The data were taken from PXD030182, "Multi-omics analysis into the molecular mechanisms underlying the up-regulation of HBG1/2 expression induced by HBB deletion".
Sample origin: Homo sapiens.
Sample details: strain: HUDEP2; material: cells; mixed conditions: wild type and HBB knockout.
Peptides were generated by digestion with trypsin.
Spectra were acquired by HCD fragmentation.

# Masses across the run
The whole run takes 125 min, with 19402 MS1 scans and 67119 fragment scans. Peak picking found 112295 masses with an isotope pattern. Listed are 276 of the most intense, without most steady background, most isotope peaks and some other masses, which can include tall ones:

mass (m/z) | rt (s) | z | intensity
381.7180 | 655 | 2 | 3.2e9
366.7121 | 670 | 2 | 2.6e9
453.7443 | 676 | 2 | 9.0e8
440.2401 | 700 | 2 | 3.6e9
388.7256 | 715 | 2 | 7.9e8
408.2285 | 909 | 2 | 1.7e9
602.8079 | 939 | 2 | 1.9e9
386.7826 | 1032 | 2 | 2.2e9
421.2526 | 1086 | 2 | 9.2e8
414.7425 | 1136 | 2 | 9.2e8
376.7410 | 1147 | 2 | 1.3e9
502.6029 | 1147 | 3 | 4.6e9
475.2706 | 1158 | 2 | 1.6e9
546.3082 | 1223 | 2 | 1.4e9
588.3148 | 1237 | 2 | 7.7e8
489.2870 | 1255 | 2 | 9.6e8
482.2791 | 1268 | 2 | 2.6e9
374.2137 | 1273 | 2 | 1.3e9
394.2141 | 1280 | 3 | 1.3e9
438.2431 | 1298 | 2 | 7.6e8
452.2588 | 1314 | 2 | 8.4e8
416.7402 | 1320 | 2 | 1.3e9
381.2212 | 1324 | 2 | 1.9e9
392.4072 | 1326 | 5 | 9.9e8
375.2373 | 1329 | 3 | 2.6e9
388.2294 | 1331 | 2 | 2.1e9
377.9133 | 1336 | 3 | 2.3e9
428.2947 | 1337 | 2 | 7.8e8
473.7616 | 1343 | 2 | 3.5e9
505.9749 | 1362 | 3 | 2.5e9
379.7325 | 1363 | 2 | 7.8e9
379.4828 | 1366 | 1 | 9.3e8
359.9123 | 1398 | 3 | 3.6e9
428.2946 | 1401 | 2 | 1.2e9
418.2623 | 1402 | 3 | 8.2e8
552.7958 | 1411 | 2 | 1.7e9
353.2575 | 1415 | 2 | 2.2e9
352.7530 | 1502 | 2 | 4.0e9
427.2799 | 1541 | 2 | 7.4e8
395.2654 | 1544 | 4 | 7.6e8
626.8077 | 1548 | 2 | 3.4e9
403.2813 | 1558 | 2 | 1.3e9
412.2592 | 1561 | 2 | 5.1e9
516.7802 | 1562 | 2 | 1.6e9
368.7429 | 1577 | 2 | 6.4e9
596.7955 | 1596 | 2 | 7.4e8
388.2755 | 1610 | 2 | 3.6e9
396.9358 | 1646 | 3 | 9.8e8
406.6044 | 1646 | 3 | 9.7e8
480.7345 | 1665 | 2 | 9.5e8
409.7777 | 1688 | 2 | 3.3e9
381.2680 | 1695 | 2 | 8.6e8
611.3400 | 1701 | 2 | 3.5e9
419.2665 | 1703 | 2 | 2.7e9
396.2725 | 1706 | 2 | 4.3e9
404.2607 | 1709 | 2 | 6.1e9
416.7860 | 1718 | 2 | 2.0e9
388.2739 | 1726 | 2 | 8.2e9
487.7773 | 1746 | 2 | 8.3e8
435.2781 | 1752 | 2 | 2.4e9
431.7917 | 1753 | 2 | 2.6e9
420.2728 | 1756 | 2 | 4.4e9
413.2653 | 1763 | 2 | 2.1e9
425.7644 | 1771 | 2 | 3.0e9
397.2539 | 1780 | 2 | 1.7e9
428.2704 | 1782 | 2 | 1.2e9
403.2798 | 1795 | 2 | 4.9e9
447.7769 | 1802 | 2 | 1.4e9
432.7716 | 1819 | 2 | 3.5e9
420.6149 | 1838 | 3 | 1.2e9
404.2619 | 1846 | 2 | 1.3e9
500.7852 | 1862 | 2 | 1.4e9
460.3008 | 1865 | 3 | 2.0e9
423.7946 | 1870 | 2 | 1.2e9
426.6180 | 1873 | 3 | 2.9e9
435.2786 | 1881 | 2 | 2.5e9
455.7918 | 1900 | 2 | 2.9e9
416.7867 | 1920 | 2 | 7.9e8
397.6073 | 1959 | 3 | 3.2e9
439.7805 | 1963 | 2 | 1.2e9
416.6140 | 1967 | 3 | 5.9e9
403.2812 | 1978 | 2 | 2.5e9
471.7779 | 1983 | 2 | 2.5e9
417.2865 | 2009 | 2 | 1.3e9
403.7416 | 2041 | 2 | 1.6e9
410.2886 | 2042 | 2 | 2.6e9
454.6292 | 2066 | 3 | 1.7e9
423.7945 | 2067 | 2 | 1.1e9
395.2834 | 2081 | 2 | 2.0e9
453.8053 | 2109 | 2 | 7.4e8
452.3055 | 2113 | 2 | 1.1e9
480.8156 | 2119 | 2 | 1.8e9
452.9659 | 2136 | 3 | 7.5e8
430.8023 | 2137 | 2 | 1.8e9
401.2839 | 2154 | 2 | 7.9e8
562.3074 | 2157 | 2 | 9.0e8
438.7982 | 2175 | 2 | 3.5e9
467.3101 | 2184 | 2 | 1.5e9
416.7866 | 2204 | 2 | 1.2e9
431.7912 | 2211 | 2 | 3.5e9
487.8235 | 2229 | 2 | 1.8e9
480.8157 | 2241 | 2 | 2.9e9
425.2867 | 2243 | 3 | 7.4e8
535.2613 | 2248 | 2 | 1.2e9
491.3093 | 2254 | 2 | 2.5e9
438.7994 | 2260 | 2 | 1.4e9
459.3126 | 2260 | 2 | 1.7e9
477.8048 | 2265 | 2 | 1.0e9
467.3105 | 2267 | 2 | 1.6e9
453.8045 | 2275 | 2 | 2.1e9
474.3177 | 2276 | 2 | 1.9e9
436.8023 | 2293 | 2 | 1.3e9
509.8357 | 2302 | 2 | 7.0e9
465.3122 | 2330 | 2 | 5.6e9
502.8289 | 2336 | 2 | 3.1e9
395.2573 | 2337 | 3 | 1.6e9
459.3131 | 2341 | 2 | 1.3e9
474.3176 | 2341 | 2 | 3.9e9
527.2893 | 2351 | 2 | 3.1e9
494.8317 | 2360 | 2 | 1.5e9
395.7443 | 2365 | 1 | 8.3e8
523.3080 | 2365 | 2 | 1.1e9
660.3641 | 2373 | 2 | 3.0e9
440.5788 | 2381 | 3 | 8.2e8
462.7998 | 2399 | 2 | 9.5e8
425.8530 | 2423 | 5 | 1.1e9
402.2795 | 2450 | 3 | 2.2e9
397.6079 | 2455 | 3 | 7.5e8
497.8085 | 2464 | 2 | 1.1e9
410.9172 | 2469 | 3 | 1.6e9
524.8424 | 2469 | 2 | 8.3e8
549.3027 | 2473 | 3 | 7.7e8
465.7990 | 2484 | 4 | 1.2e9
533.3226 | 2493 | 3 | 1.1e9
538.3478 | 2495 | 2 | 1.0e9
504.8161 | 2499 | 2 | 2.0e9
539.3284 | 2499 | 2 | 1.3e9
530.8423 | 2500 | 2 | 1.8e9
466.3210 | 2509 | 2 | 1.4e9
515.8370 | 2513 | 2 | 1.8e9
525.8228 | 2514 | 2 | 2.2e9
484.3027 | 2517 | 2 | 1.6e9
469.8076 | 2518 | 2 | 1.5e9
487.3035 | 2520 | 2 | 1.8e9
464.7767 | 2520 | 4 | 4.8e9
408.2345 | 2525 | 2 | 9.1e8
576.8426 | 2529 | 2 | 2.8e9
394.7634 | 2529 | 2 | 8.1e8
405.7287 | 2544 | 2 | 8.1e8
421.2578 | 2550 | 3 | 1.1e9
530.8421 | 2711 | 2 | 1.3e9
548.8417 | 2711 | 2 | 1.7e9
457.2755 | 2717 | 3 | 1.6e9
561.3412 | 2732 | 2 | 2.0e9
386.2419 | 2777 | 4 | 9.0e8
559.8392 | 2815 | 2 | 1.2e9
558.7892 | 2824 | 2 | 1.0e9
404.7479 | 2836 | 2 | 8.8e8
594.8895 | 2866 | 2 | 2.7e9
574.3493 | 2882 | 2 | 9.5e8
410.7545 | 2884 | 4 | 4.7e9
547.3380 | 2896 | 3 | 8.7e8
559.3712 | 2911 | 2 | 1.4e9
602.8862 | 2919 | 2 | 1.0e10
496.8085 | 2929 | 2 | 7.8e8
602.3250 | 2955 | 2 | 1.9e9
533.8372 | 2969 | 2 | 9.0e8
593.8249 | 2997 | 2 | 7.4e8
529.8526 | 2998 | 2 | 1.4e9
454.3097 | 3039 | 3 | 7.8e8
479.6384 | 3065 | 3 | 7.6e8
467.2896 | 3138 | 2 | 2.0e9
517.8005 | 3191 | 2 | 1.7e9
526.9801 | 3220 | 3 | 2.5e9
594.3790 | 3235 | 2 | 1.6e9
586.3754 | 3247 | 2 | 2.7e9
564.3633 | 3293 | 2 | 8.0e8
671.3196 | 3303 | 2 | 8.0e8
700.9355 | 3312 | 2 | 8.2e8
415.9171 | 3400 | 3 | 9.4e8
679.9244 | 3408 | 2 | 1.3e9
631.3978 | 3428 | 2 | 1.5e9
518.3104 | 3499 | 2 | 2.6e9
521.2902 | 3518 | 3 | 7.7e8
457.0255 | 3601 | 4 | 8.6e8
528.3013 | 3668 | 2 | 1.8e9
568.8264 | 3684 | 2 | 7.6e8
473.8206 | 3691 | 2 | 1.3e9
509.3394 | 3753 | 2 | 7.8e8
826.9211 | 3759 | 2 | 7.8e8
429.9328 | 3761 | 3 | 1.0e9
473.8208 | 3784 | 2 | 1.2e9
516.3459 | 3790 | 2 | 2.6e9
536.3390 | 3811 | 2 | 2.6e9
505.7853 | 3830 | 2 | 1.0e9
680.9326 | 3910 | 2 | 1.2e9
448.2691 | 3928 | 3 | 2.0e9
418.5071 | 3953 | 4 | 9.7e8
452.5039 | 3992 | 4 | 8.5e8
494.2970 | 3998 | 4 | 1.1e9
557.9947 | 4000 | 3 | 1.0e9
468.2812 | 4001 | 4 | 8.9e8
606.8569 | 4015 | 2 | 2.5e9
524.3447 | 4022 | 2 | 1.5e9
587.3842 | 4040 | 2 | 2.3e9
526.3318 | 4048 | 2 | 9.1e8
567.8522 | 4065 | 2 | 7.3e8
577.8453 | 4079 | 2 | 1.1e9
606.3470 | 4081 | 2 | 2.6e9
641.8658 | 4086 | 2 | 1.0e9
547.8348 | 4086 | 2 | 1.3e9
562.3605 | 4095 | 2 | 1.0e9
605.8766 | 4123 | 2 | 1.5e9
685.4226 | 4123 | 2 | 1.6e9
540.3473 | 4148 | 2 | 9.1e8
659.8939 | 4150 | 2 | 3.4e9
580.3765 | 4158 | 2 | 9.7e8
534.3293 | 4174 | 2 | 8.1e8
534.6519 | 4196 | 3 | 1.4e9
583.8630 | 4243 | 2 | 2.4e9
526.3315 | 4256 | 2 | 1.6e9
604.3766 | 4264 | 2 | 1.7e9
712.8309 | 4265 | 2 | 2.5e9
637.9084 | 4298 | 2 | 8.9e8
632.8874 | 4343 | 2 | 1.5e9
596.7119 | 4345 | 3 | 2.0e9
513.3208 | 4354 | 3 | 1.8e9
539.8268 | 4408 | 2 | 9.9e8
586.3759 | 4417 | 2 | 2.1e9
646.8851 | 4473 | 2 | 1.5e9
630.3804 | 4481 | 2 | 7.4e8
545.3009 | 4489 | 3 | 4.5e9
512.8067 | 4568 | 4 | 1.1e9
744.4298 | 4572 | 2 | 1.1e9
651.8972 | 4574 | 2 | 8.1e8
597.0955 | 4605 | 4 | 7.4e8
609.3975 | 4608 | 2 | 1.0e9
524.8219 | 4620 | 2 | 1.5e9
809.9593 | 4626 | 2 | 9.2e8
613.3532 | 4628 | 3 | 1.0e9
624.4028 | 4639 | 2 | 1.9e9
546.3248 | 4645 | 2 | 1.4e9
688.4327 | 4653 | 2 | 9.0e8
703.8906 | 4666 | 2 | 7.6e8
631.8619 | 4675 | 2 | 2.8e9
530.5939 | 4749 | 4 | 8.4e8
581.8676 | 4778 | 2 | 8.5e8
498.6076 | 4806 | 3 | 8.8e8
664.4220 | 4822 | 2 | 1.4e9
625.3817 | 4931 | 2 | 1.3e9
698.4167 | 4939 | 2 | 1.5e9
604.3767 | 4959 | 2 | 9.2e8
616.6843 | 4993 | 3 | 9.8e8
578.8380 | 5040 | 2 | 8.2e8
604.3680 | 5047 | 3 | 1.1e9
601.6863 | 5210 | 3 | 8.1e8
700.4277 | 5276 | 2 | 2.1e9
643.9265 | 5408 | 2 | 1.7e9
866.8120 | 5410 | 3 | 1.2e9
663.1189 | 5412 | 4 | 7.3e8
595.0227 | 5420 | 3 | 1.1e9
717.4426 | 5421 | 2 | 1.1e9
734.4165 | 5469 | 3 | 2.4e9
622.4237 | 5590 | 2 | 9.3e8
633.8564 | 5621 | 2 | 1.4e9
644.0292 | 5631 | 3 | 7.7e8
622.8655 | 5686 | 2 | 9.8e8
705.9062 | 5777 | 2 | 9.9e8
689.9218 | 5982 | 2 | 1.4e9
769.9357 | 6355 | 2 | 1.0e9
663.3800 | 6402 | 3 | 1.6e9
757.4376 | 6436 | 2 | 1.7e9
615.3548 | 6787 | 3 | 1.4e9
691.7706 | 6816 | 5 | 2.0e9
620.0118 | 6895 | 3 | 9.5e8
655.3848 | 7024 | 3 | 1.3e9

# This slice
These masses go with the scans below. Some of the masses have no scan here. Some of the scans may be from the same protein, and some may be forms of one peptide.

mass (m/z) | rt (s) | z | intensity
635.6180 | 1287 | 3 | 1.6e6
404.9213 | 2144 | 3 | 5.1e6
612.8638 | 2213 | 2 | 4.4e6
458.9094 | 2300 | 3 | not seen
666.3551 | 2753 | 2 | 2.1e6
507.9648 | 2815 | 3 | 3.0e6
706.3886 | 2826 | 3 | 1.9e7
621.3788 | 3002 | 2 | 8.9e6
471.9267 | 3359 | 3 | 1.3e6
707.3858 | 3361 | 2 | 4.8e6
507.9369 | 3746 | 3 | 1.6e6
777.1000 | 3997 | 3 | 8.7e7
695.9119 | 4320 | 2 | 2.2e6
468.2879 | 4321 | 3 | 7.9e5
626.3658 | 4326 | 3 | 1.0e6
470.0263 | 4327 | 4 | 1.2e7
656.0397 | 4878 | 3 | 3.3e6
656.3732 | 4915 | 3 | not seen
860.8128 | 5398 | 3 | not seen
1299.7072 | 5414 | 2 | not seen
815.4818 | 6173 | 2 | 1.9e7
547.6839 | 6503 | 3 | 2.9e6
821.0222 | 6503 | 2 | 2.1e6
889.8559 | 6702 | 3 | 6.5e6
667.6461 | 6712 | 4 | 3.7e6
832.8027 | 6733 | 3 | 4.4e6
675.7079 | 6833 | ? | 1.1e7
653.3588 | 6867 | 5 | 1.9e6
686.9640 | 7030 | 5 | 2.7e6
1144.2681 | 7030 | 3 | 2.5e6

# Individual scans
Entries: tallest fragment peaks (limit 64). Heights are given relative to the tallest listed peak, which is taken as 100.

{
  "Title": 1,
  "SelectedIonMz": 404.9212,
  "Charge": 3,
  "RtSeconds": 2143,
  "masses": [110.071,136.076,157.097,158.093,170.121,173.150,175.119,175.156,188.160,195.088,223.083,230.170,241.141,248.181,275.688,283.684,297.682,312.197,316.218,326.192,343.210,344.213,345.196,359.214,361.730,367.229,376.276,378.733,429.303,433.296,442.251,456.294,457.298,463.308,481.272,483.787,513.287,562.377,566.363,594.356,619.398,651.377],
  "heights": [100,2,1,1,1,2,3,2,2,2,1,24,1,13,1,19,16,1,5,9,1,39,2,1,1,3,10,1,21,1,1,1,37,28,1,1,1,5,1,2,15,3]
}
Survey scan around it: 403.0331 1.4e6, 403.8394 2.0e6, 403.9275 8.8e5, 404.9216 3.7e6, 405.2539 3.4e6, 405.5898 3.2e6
ID: [TMT6plex]-NIHGVSK[TMT6plex], 99%
Annotated peaks: 110.071 [Imm-H], 157.097 [int. GV], 195.088 [int. HG], 230.170 [whole tag], 297.682 [b3(2+)], 316.218 [a1], 326.192 [b4(2+)], 344.213 [b1], 376.276 [y1], 378.733 [y5(2+)], 429.303 [a2], 457.298 [b2], 463.308 [y2], 562.377 [y3], 566.363 [a3], 594.356 [b3], 619.398 [y4], 651.377 [b4]

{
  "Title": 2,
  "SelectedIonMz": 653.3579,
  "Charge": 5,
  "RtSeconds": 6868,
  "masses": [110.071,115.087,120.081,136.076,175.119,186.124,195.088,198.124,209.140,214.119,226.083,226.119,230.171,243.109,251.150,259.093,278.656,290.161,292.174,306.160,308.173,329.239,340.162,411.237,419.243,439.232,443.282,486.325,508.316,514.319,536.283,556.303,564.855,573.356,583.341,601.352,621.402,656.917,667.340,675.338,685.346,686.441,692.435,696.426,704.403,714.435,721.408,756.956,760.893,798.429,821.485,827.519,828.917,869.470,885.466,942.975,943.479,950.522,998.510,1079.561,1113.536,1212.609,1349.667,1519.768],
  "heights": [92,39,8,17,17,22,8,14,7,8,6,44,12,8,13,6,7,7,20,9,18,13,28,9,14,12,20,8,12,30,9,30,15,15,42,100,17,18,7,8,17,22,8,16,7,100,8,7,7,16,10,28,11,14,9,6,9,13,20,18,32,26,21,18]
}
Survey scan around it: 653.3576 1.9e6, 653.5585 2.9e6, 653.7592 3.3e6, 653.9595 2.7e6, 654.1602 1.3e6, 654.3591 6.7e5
ID: [TMT6plex]-VNASLLPQNVLDLHGLHVDEALEHLMR, 99%
Annotated peaks: 110.071 [Imm-H], 175.119 [y1], 186.124 [int. NV-28], 195.088 [int. HG], 198.124 [int. PQ-28], 214.119 [int. NV], 226.119 [int. PQ], 230.171 [whole tag], 243.109 [int. QN], 251.150 [int. LH], 278.656 [y4(2+)], 306.160 [y2], 308.173 [int. LHG], 329.239 [b1], 340.162 [int. PQN], 419.243 [y3], 439.232 [int. PQNV], 443.282 [b2], 486.325 [a3], 514.319 [b3], 556.303 [y4], 573.356 [a4], 583.341 [b4-18], 601.352 [b4], 667.340 [y5-18], 675.338 [y11(2+)], 685.346 [y5], 686.441 [a5], 696.426 [b5-18], 714.435 [b5], 798.429 [y6], 827.519 [b6], 828.917 [y14(2+)], 869.470 [y7], 885.466 [y15(2+)], 942.975 [y16(2+)], 943.479 [y16(2+) isotope], 998.510 [y8], 1113.536 [y9], 1212.609 [y10], 1349.667 [y11], 1519.768 [y13]

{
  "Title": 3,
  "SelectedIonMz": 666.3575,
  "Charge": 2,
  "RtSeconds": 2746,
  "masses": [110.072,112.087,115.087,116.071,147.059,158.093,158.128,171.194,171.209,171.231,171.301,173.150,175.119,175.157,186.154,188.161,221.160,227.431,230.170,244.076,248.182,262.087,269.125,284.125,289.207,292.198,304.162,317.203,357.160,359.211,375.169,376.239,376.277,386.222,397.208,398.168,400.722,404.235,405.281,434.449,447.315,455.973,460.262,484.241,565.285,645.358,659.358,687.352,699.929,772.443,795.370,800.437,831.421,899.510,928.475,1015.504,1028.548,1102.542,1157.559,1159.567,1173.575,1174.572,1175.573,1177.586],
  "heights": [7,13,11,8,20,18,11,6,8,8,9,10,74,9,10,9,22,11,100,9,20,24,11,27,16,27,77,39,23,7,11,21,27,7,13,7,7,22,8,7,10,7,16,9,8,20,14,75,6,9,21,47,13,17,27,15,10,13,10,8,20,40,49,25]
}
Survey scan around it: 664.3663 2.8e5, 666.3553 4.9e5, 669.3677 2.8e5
ID: [TMT6plex]-SSPGEIVEER, 99%
Annotated peaks: 112.087 [Imm-R-17], 158.093 [y1-17], 175.119 [y1], 230.170 [whole tag], 284.125 [int. PGE], 289.207 [a1], 304.162 [y2], 317.203 [b1], 376.239 [a2], 386.222 [b2-18], 397.208 [int. PGEI], 404.235 [b2], 645.358 [y5], 659.358 [a5], 687.352 [b5], 772.443 [a6], 800.437 [b6], 831.421 [y7], 899.510 [b7], 928.475 [y8], 1015.504 [y9], 1028.548 [b8]

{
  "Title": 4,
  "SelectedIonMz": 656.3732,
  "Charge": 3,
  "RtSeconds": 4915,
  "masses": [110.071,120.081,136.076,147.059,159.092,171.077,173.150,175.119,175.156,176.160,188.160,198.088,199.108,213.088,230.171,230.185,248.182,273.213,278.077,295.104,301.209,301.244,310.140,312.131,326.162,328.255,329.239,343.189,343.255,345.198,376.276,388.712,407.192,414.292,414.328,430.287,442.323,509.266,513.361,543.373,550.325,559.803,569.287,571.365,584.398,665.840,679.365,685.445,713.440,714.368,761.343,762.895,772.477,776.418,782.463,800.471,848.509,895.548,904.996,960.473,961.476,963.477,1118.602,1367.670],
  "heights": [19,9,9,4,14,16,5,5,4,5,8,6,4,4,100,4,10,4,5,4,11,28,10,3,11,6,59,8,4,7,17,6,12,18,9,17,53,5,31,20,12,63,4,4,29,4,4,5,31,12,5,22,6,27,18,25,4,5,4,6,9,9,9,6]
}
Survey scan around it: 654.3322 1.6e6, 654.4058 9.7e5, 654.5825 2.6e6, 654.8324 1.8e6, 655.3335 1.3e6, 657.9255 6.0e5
ID: [+229.1629]-VIPPPDWRPEC[+71.0371]K[+229.1629] at M+1, 90%
Annotated peaks: 159.092 [Imm-W], 230.171 [whole tag], 301.244 [a1], 310.140 [int. PPD], 329.239 [b1], 376.276 [y1], 388.712 [y4(2+)], 407.192 [int. PPPD], 414.328 [a2], 442.323 [b2], 550.325 [y2], 559.803 [y6(2+)], 569.287 [int. WRPE], 665.840 [y8(2+)], 679.365 [y3], 714.368 [y9(2+)], 762.895 [y10(2+)], 776.418 [y4], 848.509 [b6], 1118.602 [y6]

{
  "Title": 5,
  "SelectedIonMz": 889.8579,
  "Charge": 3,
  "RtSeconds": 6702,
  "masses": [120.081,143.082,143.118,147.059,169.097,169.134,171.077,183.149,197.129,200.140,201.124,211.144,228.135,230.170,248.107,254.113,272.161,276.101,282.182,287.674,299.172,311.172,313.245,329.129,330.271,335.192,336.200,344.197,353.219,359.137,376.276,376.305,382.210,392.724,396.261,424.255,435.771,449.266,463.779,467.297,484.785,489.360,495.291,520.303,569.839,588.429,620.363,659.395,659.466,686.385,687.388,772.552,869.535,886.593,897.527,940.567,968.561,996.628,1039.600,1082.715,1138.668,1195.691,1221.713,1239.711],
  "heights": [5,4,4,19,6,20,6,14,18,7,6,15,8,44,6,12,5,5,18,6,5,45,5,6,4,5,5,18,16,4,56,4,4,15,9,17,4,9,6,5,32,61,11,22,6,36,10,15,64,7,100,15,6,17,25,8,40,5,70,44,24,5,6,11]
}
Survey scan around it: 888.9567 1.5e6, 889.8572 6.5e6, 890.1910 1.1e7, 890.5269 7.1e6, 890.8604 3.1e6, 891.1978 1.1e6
ID: [+42.0106]-ASEK[+229.1629]PLAAVTC[+71.0371]TAPVNIAVIK[+229.1629], 90%
Annotated peaks: 143.082 [int. AA], 169.097 [int. AP], 169.134 [int. PV-28], 183.149 [int. PL-28], 197.129 [int. PV], 200.140 [int. NI-28], 201.124 [int. VT], 211.144 [int. PL], 228.135 [int. NI], 230.170 [whole tag], 248.107 [int. TC[+71.0371]-28], 272.161 [int. AVT], 276.101 [int. TC[+71.0371]], 282.182 [int. PLA], 299.172 [int. NIA], 311.172 [int. PVN], 335.192 [b4-18(2+)], 344.197 [b4(2+)], 353.219 [int. PLAA], 376.276 [y1], 382.210 [int. APVN], 392.724 [b5(2+)], 424.255 [int. PVNI], 449.266 [b6(2+)], 484.785 [b7(2+)], 489.360 [y2], 495.291 [int. PVNIA], 520.303 [b8(2+)], 569.839 [b9(2+)], 588.429 [y3], 620.363 [b10(2+)], 659.395 [a4], 659.466 [y4], 687.388 [b4], 772.552 [y5], 869.535 [a6], 886.593 [y6], 897.527 [b6], 940.567 [a7], 968.561 [b7], 1039.600 [b8], 1082.715 [y8], 1138.668 [b9], 1221.713 [b10-18], 1239.711 [b10]

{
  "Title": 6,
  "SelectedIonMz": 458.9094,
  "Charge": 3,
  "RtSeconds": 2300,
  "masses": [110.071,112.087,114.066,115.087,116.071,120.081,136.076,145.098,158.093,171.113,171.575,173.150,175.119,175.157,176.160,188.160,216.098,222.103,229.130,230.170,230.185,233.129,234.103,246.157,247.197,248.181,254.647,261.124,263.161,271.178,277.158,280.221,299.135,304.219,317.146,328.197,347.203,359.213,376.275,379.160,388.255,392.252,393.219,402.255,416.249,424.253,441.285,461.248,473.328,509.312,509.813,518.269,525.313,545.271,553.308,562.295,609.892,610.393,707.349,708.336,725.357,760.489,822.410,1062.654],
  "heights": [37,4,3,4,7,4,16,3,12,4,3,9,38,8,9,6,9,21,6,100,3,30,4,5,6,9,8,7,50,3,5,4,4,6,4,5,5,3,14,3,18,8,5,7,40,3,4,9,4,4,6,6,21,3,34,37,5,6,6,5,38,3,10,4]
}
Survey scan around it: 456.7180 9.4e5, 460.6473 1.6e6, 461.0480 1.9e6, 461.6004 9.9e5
ID: [TMT6plex]-WHPYTNTAR, 99%
Annotated peaks: 110.071 [Imm-H], 112.087 [Imm-R-17], 136.076 [Imm-Y], 158.093 [y1-17], 175.119 [y1], 216.098 [int. TN], 229.130 [y2-17], 230.170 [whole tag], 233.129 [int. PY-28], 246.157 [y2], 261.124 [int. PY], 277.158 [b2(2+)], 299.135 [int. TNT-18], 317.146 [int. TNT], 347.203 [y3], 379.160 [int. YTN], 388.255 [a1], 416.249 [b1], 461.248 [y4], 525.313 [a2], 545.271 [y5-17], 553.308 [b2], 562.295 [y5], 707.349 [y6-18], 708.336 [y6-17], 725.357 [y6], 822.410 [y7]

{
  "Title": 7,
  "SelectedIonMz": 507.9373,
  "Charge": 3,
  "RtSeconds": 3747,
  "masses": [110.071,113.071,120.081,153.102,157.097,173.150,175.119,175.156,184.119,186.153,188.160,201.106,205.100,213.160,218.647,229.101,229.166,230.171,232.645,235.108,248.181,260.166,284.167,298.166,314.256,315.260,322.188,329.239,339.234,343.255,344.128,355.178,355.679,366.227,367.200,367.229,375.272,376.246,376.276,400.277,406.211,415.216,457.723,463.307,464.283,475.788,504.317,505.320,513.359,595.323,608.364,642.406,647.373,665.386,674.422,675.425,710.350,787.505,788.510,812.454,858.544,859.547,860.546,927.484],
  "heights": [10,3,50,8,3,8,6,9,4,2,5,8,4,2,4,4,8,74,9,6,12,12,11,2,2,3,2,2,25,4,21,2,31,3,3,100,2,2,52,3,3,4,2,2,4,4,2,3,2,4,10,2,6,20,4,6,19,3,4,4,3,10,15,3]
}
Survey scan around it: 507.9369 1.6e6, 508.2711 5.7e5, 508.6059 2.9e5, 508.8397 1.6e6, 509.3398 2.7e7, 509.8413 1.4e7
ID: [TMT6plex]-HPMDFGTMK[TMT6plex], 99%
Annotated peaks: 110.071 [Imm-H], 120.081 [Imm-F], 184.119 [b1(2+)], 201.106 [int. PM-28], 229.101 [int. PM], 230.171 [whole tag], 232.645 [b2(2+)], 298.166 [b3(2+)], 339.234 [a1], 344.128 [int. PMD], 355.679 [b4(2+)], 367.229 [b1], 376.276 [y1], 457.723 [b6(2+)], 464.283 [b2], 595.323 [b3], 608.364 [y3], 647.373 [y4-18], 665.386 [y4], 710.350 [b4], 812.454 [y5], 927.484 [y6]

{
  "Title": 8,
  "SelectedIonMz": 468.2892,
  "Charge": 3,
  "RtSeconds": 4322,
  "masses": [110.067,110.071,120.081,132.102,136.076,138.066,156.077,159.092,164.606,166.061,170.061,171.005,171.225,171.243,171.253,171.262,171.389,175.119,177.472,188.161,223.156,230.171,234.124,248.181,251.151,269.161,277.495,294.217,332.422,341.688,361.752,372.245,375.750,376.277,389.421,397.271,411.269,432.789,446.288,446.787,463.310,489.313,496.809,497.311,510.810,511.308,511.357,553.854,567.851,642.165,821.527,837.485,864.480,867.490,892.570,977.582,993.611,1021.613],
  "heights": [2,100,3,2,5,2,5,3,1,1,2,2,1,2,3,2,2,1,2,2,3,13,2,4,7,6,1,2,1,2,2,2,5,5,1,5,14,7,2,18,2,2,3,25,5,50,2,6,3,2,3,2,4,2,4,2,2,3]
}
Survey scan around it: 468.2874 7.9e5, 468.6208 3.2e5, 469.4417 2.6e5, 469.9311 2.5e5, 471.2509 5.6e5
ID: [TMT6plex]-K[TMT6plex]YAAELHL, 99%
Annotated peaks: 110.071 [Imm-H], 132.102 [y1], 136.076 [Imm-Y], 230.171 [whole tag], 251.151 [y2-18], 269.161 [y2], 294.217 [b1(2+)], 375.750 [b2(2+)], 411.269 [b3(2+)], 446.787 [b4(2+)], 511.308 [b5(2+)], 567.851 [b6(2+)], 821.527 [b3], 892.570 [b4], 993.611 [a5], 1021.613 [b5]

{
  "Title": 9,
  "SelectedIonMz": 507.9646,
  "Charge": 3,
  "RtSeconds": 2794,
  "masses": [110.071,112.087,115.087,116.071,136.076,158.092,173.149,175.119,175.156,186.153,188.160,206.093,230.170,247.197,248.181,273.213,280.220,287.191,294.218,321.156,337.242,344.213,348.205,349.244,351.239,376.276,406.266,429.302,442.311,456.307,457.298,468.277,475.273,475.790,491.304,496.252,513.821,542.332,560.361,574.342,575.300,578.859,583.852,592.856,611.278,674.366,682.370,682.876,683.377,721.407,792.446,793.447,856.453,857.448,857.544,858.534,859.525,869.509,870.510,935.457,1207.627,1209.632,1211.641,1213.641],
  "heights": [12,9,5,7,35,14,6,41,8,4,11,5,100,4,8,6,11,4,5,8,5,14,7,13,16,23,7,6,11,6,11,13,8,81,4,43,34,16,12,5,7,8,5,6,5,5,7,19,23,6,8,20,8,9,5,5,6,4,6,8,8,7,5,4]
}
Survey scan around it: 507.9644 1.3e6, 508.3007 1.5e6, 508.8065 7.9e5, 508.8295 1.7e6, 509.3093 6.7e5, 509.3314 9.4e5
ID: [TMT6plex]-K[TMT6plex]GGPLDGTYR, 99%
Annotated peaks: 112.087 [Imm-R-17], 136.076 [Imm-Y], 158.092 [y1-17], 175.119 [y1], 230.170 [whole tag], 294.218 [b1(2+)], 321.156 [y2-17], 351.239 [b3(2+)], 456.307 [b5(2+)], 496.252 [y4], 513.821 [b6(2+)], 542.332 [b7(2+)], 583.852 [b8-18(2+)], 592.856 [b8(2+)], 611.278 [y5], 935.457 [y9]

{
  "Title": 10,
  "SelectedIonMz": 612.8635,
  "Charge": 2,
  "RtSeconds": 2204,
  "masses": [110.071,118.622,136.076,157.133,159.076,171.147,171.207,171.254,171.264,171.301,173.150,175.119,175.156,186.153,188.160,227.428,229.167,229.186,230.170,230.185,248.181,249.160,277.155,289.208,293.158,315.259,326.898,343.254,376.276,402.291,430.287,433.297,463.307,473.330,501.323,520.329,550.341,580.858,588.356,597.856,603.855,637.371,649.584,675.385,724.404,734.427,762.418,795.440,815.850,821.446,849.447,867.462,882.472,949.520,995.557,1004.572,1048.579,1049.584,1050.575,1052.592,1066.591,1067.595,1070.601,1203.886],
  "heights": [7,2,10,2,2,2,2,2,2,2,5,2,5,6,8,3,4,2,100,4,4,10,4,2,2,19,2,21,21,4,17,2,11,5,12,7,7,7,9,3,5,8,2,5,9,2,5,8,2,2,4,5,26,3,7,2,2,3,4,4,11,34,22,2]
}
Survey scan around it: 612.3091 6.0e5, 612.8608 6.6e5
ID: [TMT6plex]-LSASSSSK[TMT6plex], 99%
Annotated peaks: 230.170 [whole tag], 315.259 [a1], 343.254 [b1], 376.276 [y1], 402.291 [a2], 430.287 [b2], 463.307 [y2], 473.330 [a3], 501.323 [b3], 550.341 [y3], 588.356 [b4], 603.855 [p-18(2+)], 637.371 [y4], 675.385 [b5], 724.404 [y5], 734.427 [a6], 762.418 [b6], 795.440 [y6], 849.447 [b7], 882.472 [y7]

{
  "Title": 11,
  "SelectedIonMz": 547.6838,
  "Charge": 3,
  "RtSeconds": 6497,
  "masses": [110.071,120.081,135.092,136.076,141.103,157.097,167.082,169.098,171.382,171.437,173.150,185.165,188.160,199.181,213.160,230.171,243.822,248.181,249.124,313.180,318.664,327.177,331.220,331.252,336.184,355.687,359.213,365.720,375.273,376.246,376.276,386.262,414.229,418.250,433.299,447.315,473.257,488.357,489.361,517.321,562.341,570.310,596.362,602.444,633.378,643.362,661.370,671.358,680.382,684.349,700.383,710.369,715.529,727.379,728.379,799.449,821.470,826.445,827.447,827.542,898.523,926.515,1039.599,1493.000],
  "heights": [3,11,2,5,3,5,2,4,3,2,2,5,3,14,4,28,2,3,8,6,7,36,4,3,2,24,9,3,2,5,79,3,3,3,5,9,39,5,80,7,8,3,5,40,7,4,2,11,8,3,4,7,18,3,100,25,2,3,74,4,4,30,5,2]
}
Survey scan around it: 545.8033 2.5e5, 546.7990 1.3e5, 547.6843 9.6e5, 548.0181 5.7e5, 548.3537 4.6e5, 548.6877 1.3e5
ID: [TMT6plex]-ENPTGVVLLLK[TMT6plex], 99%
Annotated peaks: 157.097 [int. GV], 185.165 [int. VL-28], 213.160 [int. VL], 230.171 [whole tag], 331.220 [a1], 359.213 [b1], 376.276 [y1], 473.257 [b2], 489.361 [y2], 570.310 [b3], 602.444 [y3], 643.362 [a4], 671.358 [b4], 700.383 [a5], 710.369 [b5-18], 715.529 [y4], 728.379 [b5], 799.449 [a6], 827.447 [b6], 898.523 [a7], 926.515 [b7], 1039.599 [b8]

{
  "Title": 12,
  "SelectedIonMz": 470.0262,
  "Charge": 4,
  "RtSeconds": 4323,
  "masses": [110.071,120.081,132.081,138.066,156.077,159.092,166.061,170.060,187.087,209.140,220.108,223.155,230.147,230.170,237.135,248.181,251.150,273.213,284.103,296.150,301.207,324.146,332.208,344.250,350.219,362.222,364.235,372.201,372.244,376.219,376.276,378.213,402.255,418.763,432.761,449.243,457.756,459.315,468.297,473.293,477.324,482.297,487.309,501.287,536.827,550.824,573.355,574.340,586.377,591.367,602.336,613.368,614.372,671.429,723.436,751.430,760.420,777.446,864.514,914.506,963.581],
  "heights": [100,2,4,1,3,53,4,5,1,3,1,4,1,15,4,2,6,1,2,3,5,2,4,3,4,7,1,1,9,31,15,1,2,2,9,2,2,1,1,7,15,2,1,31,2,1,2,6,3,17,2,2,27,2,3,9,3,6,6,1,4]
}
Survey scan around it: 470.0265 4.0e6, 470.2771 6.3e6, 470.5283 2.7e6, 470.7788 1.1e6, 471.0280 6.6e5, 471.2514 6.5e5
ID: [TMT6plex]-AAELHLVHWNTK[TMT6plex], 99%
Annotated peaks: 110.071 [Imm-H], 159.092 [Imm-W], 209.140 [int. VH-28], 223.155 [int. LH-28], 230.170 [whole tag], 237.135 [int. VH], 251.150 [int. LH], 273.213 [a1], 296.150 [int. HW-28], 301.207 [b1], 324.146 [int. HW], 344.250 [a2], 350.219 [int. HLV], 364.235 [int. LHL], 372.244 [b2], 376.219 [b5(2+)], 376.276 [y1], 432.761 [b6(2+)], 449.243 [y5-17(2+)], 457.756 [y5(2+)], 459.315 [y2-18], 473.293 [a3], 477.324 [y2], 482.297 [b7(2+)], 501.287 [b3], 550.824 [b8(2+)], 573.355 [y3-18], 574.340 [y3-17], 586.377 [a4], 591.367 [y3], 614.372 [b4], 723.436 [a5], 751.430 [b5], 760.420 [y4-17], 777.446 [y4], 864.514 [b6], 914.506 [y5], 963.581 [b7]

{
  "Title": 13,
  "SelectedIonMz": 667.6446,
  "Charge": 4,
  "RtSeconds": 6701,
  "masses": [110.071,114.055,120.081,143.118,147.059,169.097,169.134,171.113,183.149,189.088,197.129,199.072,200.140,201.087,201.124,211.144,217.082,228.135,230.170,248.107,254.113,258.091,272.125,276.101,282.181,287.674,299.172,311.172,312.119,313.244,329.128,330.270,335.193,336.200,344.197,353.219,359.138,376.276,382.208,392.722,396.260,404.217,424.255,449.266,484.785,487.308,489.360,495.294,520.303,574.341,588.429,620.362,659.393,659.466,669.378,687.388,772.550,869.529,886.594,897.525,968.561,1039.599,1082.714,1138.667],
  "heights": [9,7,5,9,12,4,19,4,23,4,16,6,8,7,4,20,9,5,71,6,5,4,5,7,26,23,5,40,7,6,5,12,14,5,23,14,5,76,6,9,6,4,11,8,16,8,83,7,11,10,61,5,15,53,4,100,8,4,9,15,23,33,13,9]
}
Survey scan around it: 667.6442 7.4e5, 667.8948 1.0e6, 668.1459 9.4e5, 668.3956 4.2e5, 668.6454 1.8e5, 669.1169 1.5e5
The same neutral mass as scan 5, at another charge and at about the same time. Shared peaks include scan 5's b10(2+), y1, y2, y3, y4, y5, y6 and y8.
ID: [+42.0106]-ASEK[+229.1629]PLAAVTC[+71.0371]TAPVNIAVIK[+229.1629], 90%
Annotated peaks: 114.055 [b1], 143.118 [int. AV-28], 169.097 [int. AP], 169.134 [int. PV-28], 171.113 [int. AV], 183.149 [int. PL-28], 189.088 [int. SE-28], 197.129 [int. PV], 199.072 [int. SE-18], 200.140 [int. NI-28], 201.087 [b2], 201.124 [int. VT], 211.144 [int. PL], 217.082 [int. SE], 228.135 [int. NI], 230.170 [whole tag], 248.107 [int. TC[+71.0371]-28], 258.091 [int. TC[+71.0371]-18], 276.101 [int. TC[+71.0371]], 282.181 [int. PLA], 299.172 [int. NIA], 311.172 [int. PVN], 312.119 [b3-18], 335.193 [b4-18(2+)], 344.197 [b4(2+)], 353.219 [int. PLAA], 376.276 [y1], 382.208 [int. APVN], 392.722 [b5(2+)], 424.255 [int. PVNI], 449.266 [b6(2+)], 484.785 [b7(2+)], 487.308 [int. EK[+229.1629]], 489.360 [y2], 495.294 [int. PVNIA], 520.303 [b8(2+)], 574.341 [int. SEK[+229.1629]], 588.429 [y3], 620.362 [b10(2+)], 659.393 [a4], 659.466 [y4], 669.378 [b4-18], 687.388 [b4], 772.550 [y5], 869.529 [a6], 886.594 [y6], 897.525 [b6], 968.561 [b7], 1039.599 [b8], 1082.714 [y8], 1138.667 [b9]

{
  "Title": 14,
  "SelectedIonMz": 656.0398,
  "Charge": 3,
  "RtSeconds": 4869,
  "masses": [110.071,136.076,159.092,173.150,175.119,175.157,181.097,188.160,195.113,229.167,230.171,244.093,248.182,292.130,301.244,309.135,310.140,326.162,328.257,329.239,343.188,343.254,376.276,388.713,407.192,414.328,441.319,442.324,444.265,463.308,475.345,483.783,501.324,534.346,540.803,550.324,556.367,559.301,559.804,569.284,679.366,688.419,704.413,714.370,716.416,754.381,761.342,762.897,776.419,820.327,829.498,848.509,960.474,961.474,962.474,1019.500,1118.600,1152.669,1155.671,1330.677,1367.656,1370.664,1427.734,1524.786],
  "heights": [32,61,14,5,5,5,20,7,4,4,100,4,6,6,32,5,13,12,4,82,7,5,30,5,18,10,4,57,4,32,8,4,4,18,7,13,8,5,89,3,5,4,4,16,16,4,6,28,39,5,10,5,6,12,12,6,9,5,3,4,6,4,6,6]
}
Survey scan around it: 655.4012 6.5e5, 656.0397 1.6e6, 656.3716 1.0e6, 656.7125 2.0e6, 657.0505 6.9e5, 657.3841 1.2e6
ID: [+229.1629]-VIPPPDWRPEC[+71.0371]K[+229.1629], 90%
Annotated peaks: 159.092 [Imm-W], 195.113 [int. PP], 230.171 [whole tag], 301.244 [a1], 310.140 [int. PPD], 329.239 [b1], 343.188 [int. WR], 376.276 [y1], 388.713 [y4(2+)], 407.192 [int. PPPD], 414.328 [a2], 442.324 [b2], 550.324 [y2], 559.804 [y6(2+)], 569.284 [int. WRPE], 679.366 [y3], 714.370 [y9(2+)], 754.381 [y10-17(2+)], 762.897 [y10(2+)], 776.419 [y4], 848.509 [b6], 1118.600 [y6], 1330.677 [y8], 1427.734 [y9], 1524.786 [y10]

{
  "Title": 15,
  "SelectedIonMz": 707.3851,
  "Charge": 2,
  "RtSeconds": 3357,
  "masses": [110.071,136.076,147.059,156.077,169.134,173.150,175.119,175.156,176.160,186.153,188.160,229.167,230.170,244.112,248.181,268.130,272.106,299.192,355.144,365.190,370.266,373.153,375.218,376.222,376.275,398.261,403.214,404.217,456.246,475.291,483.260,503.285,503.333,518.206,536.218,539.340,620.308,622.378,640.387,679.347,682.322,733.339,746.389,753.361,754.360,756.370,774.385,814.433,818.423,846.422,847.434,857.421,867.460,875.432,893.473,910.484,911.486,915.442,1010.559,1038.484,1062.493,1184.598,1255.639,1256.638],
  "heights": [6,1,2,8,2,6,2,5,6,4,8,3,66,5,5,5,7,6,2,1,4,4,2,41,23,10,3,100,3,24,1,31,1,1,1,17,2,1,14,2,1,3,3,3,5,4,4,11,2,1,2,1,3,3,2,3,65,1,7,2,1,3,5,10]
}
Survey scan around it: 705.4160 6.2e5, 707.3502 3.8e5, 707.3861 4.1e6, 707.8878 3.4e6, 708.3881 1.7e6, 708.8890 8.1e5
ID: [+229.1629]-C[+71.0371]VPC[+71.0371]TYK[+229.1629], 90%
Annotated peaks: 136.076 [Imm-Y], 230.170 [whole tag], 244.112 [int. PC[+71.0371]-28], 272.106 [int. PC[+71.0371]], 355.144 [int. PC[+71.0371]T-18], 373.153 [int. PC[+71.0371]T], 376.222 [a1], 376.275 [y1], 404.217 [b1], 456.246 [y5(2+)], 475.291 [a2], 503.285 [b2], 536.218 [int. PC[+71.0371]TY], 539.340 [y2], 622.378 [y3-18], 640.387 [y3], 746.389 [a4], 756.370 [b4-18], 774.385 [b4], 814.433 [y4], 847.434 [a5], 857.421 [b5-18], 875.432 [b5], 893.473 [y5-18], 911.486 [y5], 1010.559 [y6]

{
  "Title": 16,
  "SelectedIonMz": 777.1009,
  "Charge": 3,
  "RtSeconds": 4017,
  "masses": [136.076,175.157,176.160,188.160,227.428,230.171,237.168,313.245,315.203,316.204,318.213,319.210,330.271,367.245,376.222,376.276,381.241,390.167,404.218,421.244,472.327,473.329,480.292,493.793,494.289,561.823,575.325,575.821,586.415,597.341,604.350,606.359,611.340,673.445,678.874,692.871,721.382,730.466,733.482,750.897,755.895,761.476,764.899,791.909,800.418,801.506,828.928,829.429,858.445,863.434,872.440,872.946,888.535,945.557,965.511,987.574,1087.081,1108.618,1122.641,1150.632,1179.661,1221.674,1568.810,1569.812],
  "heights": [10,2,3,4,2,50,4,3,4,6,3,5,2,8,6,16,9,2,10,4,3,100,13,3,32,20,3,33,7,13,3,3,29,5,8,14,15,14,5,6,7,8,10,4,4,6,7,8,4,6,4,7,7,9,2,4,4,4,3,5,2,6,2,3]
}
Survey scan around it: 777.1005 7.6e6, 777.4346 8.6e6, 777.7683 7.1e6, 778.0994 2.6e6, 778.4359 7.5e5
ID: no confident match

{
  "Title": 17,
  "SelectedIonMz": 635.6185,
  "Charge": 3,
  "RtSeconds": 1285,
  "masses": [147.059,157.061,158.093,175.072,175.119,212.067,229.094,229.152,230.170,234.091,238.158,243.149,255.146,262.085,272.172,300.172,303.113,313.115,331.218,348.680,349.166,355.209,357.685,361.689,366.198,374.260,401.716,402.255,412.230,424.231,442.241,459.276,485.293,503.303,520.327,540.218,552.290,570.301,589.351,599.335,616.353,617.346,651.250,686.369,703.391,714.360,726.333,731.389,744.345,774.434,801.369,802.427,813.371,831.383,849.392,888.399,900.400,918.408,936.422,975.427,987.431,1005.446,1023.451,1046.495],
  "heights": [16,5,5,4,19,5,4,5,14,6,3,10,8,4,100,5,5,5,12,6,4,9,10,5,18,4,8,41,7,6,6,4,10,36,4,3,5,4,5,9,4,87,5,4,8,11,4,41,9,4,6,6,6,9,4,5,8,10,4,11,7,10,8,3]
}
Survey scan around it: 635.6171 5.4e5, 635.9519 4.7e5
ID: [+229.1629]-TATNNASSSC[+71.0371]QST[+79.9663]PR, 85%; else [+229.1629]-TATNNASSSC[+71.0371]QS[+79.9663]TPR, 5%
The fragments leave the site open.
Annotated peaks under the best match: 157.061 [int. SS-18], 158.093 [y1-17], 175.072 [int. SS], 175.119 [y1], 229.094 [int. NN], 230.170 [whole tag], 234.091 [int. SC[+71.0371]-28], 255.146 [y2-17], 262.085 [int. SC[+71.0371]], 272.172 [y2], 303.113 [int. C[+71.0371]Q], 331.218 [b1], 355.209 [y3-98], 374.260 [a2], 402.255 [b2], 442.241 [y4-98], 485.293 [b3-18], 503.303 [b3], 540.218 [y4], 570.301 [y5-98], 589.351 [a4], 599.335 [b4-18], 617.346 [b4], 651.250 [y5-17], 703.391 [a5], 714.360 [b5-17], 731.389 [b5], 744.345 [y6-98], 774.434 [a6], 802.427 [b6], 831.383 [y7-98], 918.408 [y8-98], 1005.446 [y9-98], 1046.495 [b9-17]

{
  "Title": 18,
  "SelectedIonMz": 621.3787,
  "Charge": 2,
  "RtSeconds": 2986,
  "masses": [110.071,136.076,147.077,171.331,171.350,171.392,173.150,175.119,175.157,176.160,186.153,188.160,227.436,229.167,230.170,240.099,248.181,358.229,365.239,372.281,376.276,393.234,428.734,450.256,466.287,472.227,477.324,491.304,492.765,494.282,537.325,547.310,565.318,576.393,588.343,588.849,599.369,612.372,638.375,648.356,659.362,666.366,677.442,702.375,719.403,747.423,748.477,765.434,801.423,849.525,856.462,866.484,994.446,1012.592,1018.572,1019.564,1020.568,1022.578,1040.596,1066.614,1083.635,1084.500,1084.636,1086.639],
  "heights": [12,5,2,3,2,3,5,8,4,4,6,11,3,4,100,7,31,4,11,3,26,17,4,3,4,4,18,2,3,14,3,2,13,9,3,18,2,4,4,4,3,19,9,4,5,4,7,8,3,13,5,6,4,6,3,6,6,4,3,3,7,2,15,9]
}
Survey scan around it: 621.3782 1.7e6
ID: [TMT6plex]-YTATVTK[TMT6plex], 99%
Annotated peaks: 136.076 [Imm-Y], 230.170 [whole tag], 365.239 [a1], 376.276 [y1], 393.234 [b1], 466.287 [a2], 477.324 [y2], 494.282 [b2], 537.325 [a3], 547.310 [b3-18], 565.318 [b3], 576.393 [y3], 612.372 [p-18(2+)], 638.375 [a4], 648.356 [b4-18], 666.366 [b4], 677.442 [y4], 747.423 [b5-18], 748.477 [y5], 765.434 [b5], 849.525 [y6], 866.484 [b6]

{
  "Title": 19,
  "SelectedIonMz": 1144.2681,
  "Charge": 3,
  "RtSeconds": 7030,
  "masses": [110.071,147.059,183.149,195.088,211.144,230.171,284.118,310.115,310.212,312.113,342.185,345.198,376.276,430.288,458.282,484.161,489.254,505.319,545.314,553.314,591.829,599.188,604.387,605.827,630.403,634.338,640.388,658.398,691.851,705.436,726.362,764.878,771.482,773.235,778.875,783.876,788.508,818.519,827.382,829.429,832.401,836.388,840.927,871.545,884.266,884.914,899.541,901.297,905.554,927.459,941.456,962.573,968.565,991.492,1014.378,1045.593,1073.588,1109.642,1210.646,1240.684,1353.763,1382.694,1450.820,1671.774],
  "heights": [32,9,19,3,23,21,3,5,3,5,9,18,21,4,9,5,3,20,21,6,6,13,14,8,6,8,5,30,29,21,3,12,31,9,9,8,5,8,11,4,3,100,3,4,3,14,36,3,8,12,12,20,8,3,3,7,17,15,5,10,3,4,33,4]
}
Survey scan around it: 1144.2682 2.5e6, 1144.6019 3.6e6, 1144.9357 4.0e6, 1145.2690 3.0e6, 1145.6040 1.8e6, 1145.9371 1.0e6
ID: [+229.1629]-DISILQC[+71.0371]HGDC[+71.0371]DPLVPLMFGSLTVEK[+229.1629], 90%
Annotated peaks: 110.071 [Imm-H], 183.149 [int. PL-28], 195.088 [int. HG], 211.144 [int. PL], 230.171 [whole tag], 284.118 [int. C[+71.0371]H-28], 310.115 [int. HGD], 310.212 [int. PLV], 312.113 [int. C[+71.0371]H], 342.185 [int. PLM], 345.198 [b1], 376.276 [y1], 430.288 [a2], 458.282 [b2], 484.161 [int. C[+71.0371]HGD], 489.254 [int. PLMF], 505.319 [y2], 545.314 [b3], 604.387 [y3], 605.827 [b8(2+)], 630.403 [a4], 634.338 [b9(2+)], 640.388 [b4-18], 658.398 [b4], 691.851 [b10(2+)], 705.436 [y4], 771.482 [b5], 778.875 [b11(2+)], 818.519 [y5], 827.382 [b12-18(2+)], 836.388 [b12(2+)], 871.545 [a6], 884.914 [b13(2+)], 899.541 [b6], 905.554 [y6], 941.456 [b14(2+)], 962.573 [y7], 1045.593 [a7], 1073.588 [b7], 1109.642 [y8], 1210.646 [b8], 1240.684 [y9], 1353.763 [y10], 1382.694 [b10], 1450.820 [y11], 1671.774 [b12]

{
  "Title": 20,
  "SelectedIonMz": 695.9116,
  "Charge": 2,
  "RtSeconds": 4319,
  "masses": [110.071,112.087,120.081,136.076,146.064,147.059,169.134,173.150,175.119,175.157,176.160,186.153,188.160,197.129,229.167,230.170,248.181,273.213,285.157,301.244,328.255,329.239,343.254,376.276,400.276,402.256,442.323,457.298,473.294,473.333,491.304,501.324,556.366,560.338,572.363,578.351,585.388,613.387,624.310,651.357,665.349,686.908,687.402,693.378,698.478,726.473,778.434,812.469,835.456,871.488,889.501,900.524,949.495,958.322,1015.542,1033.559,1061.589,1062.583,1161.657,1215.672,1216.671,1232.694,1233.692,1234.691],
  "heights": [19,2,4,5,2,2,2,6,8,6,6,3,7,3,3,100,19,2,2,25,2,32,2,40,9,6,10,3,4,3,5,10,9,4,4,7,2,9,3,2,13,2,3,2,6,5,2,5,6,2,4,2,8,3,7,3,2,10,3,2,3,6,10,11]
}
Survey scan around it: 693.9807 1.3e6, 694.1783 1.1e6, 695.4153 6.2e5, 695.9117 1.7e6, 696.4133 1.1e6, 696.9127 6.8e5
ID: [+229.1629]-VLNGIC[+71.0371]DK[+229.1629], 90%
Annotated peaks: 230.170 [whole tag], 285.157 [int. LNG], 301.244 [a1], 329.239 [b1], 376.276 [y1], 442.323 [b2], 473.294 [y2-18], 491.304 [y2], 556.366 [b3], 585.388 [a4], 613.387 [b4], 665.349 [y3], 686.908 [p-18(2+)], 687.402 [p-17(2+)], 698.478 [a5], 726.473 [b5], 778.434 [y4], 835.456 [y5], 900.524 [b6], 949.495 [y6], 1015.542 [b7], 1062.583 [y7]

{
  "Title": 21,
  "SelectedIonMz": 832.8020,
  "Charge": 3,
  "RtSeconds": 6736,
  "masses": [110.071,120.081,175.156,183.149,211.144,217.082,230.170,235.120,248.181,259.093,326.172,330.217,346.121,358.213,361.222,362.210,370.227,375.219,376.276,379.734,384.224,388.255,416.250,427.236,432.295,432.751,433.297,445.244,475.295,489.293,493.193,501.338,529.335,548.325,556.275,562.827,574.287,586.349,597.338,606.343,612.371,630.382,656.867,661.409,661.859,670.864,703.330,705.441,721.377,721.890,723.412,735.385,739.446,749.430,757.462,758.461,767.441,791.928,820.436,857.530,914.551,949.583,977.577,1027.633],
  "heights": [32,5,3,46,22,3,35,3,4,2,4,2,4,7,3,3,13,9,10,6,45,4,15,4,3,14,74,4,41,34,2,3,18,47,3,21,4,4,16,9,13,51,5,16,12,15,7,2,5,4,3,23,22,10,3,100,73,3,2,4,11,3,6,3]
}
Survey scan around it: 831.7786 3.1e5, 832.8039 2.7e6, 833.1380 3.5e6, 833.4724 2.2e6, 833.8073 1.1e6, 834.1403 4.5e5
ID: [TMT6plex]-WITHPLFSEELGVPIDGK[TMT6plex], 99%
Annotated peaks: 110.071 [Imm-H], 120.081 [Imm-F], 183.149 [int. PL-28], 211.144 [int. PL], 217.082 [int. SE], 230.170 [whole tag], 235.120 [int. HP], 259.093 [int. EE], 326.172 [int. PID], 358.213 [int. PLF], 375.219 [b4-18(2+)], 376.276 [y1], 379.734 [y5(2+)], 384.224 [b4(2+)], 388.255 [a1], 416.250 [b1], 432.751 [b5(2+)], 433.297 [y2], 445.244 [int. PLFS], 489.293 [b6(2+)], 493.193 [int. FSEE], 501.338 [a2], 529.335 [b2], 548.325 [y3], 562.827 [b7(2+)], 574.287 [int. PLFSE], 597.338 [b8-18(2+)], 606.343 [b8(2+)], 612.371 [b3-18], 630.382 [b3], 661.409 [y4], 661.859 [b9-18(2+)], 670.864 [b9(2+)], 703.330 [int. PLFSEE], 735.385 [b10(2+)], 739.446 [a4], 749.430 [b4-18], 758.461 [y5], 767.441 [b4], 791.928 [b11(2+)], 820.436 [b12(2+)], 857.530 [y6], 914.551 [y7], 949.583 [a6], 977.577 [b6], 1027.633 [y8]

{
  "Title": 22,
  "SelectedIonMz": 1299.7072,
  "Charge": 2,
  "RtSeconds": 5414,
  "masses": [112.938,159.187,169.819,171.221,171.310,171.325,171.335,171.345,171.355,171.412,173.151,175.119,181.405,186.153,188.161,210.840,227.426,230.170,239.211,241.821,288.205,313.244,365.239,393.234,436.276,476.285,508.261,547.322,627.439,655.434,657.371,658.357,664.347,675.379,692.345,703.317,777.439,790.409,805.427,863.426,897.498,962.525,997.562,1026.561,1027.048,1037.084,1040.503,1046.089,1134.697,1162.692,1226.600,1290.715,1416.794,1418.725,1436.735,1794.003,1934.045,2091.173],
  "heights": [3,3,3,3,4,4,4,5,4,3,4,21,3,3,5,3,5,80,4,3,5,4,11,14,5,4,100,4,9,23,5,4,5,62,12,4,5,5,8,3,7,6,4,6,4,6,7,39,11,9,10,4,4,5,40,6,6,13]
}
ID: [TMT6plex]-YDPSLK[TMT6plex]PLSVSYDQATSLR, 90%
Annotated peaks: 175.119 [y1], 230.170 [whole tag], 288.205 [y2], 365.239 [a1], 393.234 [b1], 476.285 [y4], 508.261 [b2], 547.322 [y5], 655.434 [int. PSLK[TMT6plex]], 657.371 [y6-18], 658.357 [y6-17], 664.347 [a4], 675.379 [y6], 692.345 [b4], 777.439 [a5], 790.409 [y7], 805.427 [b5], 897.498 [y14(2+)], 962.525 [b13(2+)], 997.562 [y16(2+)], 1026.561 [b14(2+)], 1037.084 [y17-18(2+)], 1040.503 [y9], 1046.089 [y17(2+)], 1134.697 [a6], 1162.692 [b6], 1226.600 [y11], 1290.715 [p-18(2+)], 1418.725 [y13-18], 1436.735 [y13], 1794.003 [y14], 2091.173 [y17]

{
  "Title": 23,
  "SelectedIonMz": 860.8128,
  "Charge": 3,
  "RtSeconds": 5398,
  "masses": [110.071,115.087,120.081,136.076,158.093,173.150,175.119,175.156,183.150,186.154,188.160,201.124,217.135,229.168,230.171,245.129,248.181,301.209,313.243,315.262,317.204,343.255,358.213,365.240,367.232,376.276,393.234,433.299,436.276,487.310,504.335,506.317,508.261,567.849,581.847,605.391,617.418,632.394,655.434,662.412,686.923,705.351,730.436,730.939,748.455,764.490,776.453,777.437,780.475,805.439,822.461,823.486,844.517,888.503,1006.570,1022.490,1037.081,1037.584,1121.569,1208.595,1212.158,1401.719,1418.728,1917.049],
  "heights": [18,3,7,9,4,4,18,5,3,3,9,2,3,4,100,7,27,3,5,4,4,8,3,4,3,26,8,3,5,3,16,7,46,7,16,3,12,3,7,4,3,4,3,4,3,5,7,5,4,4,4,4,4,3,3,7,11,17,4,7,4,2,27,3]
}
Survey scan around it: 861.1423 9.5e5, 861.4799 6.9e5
ID: [TMT6plex]-YDPSLK[TMT6plex]PLSVSYDQAT[Dehydrated]SLR, 45%; else [TMT6plex]-YDPSLK[TMT6plex]PLSVSYD[Dehydrated]QATSLR, 25%; else [TMT6plex]-YDPSLK[TMT6plex]PLSVSYDQATS[Dehydrated]LR, 10%
The fragments leave the site open.
Annotated peaks under the best match: 136.076 [Imm-Y], 158.093 [y1-17], 175.119 [y1], 230.171 [whole tag], 358.213 [y3-17], 365.240 [a1], 393.234 [b1], 508.261 [b2], 581.847 [b6(2+)], 655.434 [int. PSLK[TMT6plex]], 686.923 [b8(2+)], 730.436 [b9(2+)], 730.939 [b9(2+) isotope], 777.437 [a5], 805.439 [b5], 823.486 [b11(2+)], 888.503 [y14(2+)], 1022.490 [y9], 1037.081 [y17(2+)], 1037.584 [y17(2+) isotope], 1121.569 [y10], 1208.595 [y11], 1401.719 [y13-17], 1418.728 [y13]

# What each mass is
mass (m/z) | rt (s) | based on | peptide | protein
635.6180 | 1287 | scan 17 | [+229.1629]-TATNNASSSC[+71.0371]QST[+79.9663]PR (site uncertain) | JARID2
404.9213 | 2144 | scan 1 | [TMT6plex]-NIHGVSK[TMT6plex] | N4BP2
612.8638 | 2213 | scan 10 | [TMT6plex]-LSASSSSK[TMT6plex] | JARID2
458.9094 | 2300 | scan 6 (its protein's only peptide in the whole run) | [TMT6plex]-WHPYTNTAR | IMP4 (rests on one peptide)
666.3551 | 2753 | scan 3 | [TMT6plex]-SSPGEIVEER | N4BP2
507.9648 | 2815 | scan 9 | [TMT6plex]-K[TMT6plex]GGPLDGTYR | CA2
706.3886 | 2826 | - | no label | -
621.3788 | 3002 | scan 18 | [TMT6plex]-YTATVTK[TMT6plex] | JARID2
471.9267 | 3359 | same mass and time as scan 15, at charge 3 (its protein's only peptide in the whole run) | [+229.1629]-C[+71.0371]VPC[+71.0371]TYK[+229.1629] | ABHD5 (rests on one peptide)
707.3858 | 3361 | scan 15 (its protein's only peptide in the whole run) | [+229.1629]-C[+71.0371]VPC[+71.0371]TYK[+229.1629] | ABHD5 (rests on one peptide)
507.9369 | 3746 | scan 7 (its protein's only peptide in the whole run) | [TMT6plex]-HPMDFGTMK[TMT6plex] | BRD9 (rests on one peptide)
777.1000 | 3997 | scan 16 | no label | -
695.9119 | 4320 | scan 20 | [+229.1629]-VLNGIC[+71.0371]DK[+229.1629] | CNK3/IPCEF1 (or a close relative)
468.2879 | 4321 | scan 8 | [TMT6plex]-K[TMT6plex]YAAELHL | CA2 (or a close relative)
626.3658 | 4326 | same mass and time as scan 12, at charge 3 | [TMT6plex]-AAELHLVHWNTK[TMT6plex] | CA2
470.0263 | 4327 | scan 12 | [TMT6plex]-AAELHLVHWNTK[TMT6plex] | CA2
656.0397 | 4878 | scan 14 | [+229.1629]-VIPPPDWRPEC[+71.0371]K[+229.1629] | JARID2
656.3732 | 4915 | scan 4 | [+229.1629]-VIPPPDWRPEC[+71.0371]K[+229.1629] at M+1 | JARID2
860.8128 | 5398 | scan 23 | [TMT6plex]-YDPSLK[TMT6plex]PLSVSYDQAT[Dehydrated]SLR (site uncertain) | CA2
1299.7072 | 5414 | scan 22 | [TMT6plex]-YDPSLK[TMT6plex]PLSVSYDQATSLR | CA2
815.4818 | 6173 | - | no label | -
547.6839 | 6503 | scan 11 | [TMT6plex]-ENPTGVVLLLK[TMT6plex] | CNK3/IPCEF1 (or a close relative)
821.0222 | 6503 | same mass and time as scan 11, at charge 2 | [TMT6plex]-ENPTGVVLLLK[TMT6plex] | CNK3/IPCEF1 (or a close relative)
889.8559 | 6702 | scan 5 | [+42.0106]-ASEK[+229.1629]PLAAVTC[+71.0371]TAPVNIAVIK[+229.1629] | MVD
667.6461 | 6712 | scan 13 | [+42.0106]-ASEK[+229.1629]PLAAVTC[+71.0371]TAPVNIAVIK[+229.1629] | MVD
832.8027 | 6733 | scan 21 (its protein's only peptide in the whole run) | [TMT6plex]-WITHPLFSEELGVPIDGK[TMT6plex] | PUS10 (rests on one peptide)
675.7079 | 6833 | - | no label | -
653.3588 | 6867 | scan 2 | [TMT6plex]-VNASLLPQNVLDLHGLHVDEALEHLMR | N4BP2
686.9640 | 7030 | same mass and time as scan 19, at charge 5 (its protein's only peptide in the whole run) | [+229.1629]-DISILQC[+71.0371]HGDC[+71.0371]DPLVPLMFGSLTVEK[+229.1629] | LYPLA1 (rests on one peptide)
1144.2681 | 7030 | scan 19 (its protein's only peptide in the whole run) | [+229.1629]-DISILQC[+71.0371]HGDC[+71.0371]DPLVPLMFGSLTVEK[+229.1629] | LYPLA1 (rests on one peptide)

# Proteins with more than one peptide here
- Scans 1, 2 and 3: 3 peptides of NEDD4-binding protein 2 (N4BP2, Q86UW6). These scans cover residues 557-563, 750-759 and 1681-1707 of its 1770 residues.
- Scans 4, 10, 14, 17 and 18: 4 peptides of Protein Jumonji (JARID2, Q92833). These scans cover residues 197-211, 338-344, 589-600 and 1233-1240 of its 1246 residues.
- Scans 8, 9, 12, 22 and 23: 4 peptides of Carbonic anhydrase 2 (CA2, P00918). These scans cover residues 40-58, 80-89 and 113-126 of its 260 residues. 1 of the peptides could also come from a close relative.
- Scans 11 and 20: 2 peptides of CNK3/IPCEF1 fusion protein (CNK3/IPCEF1, G9CGD6). These scans cover residues 186-193 and 280-290 of its 899 residues. Each could also come from a close relative.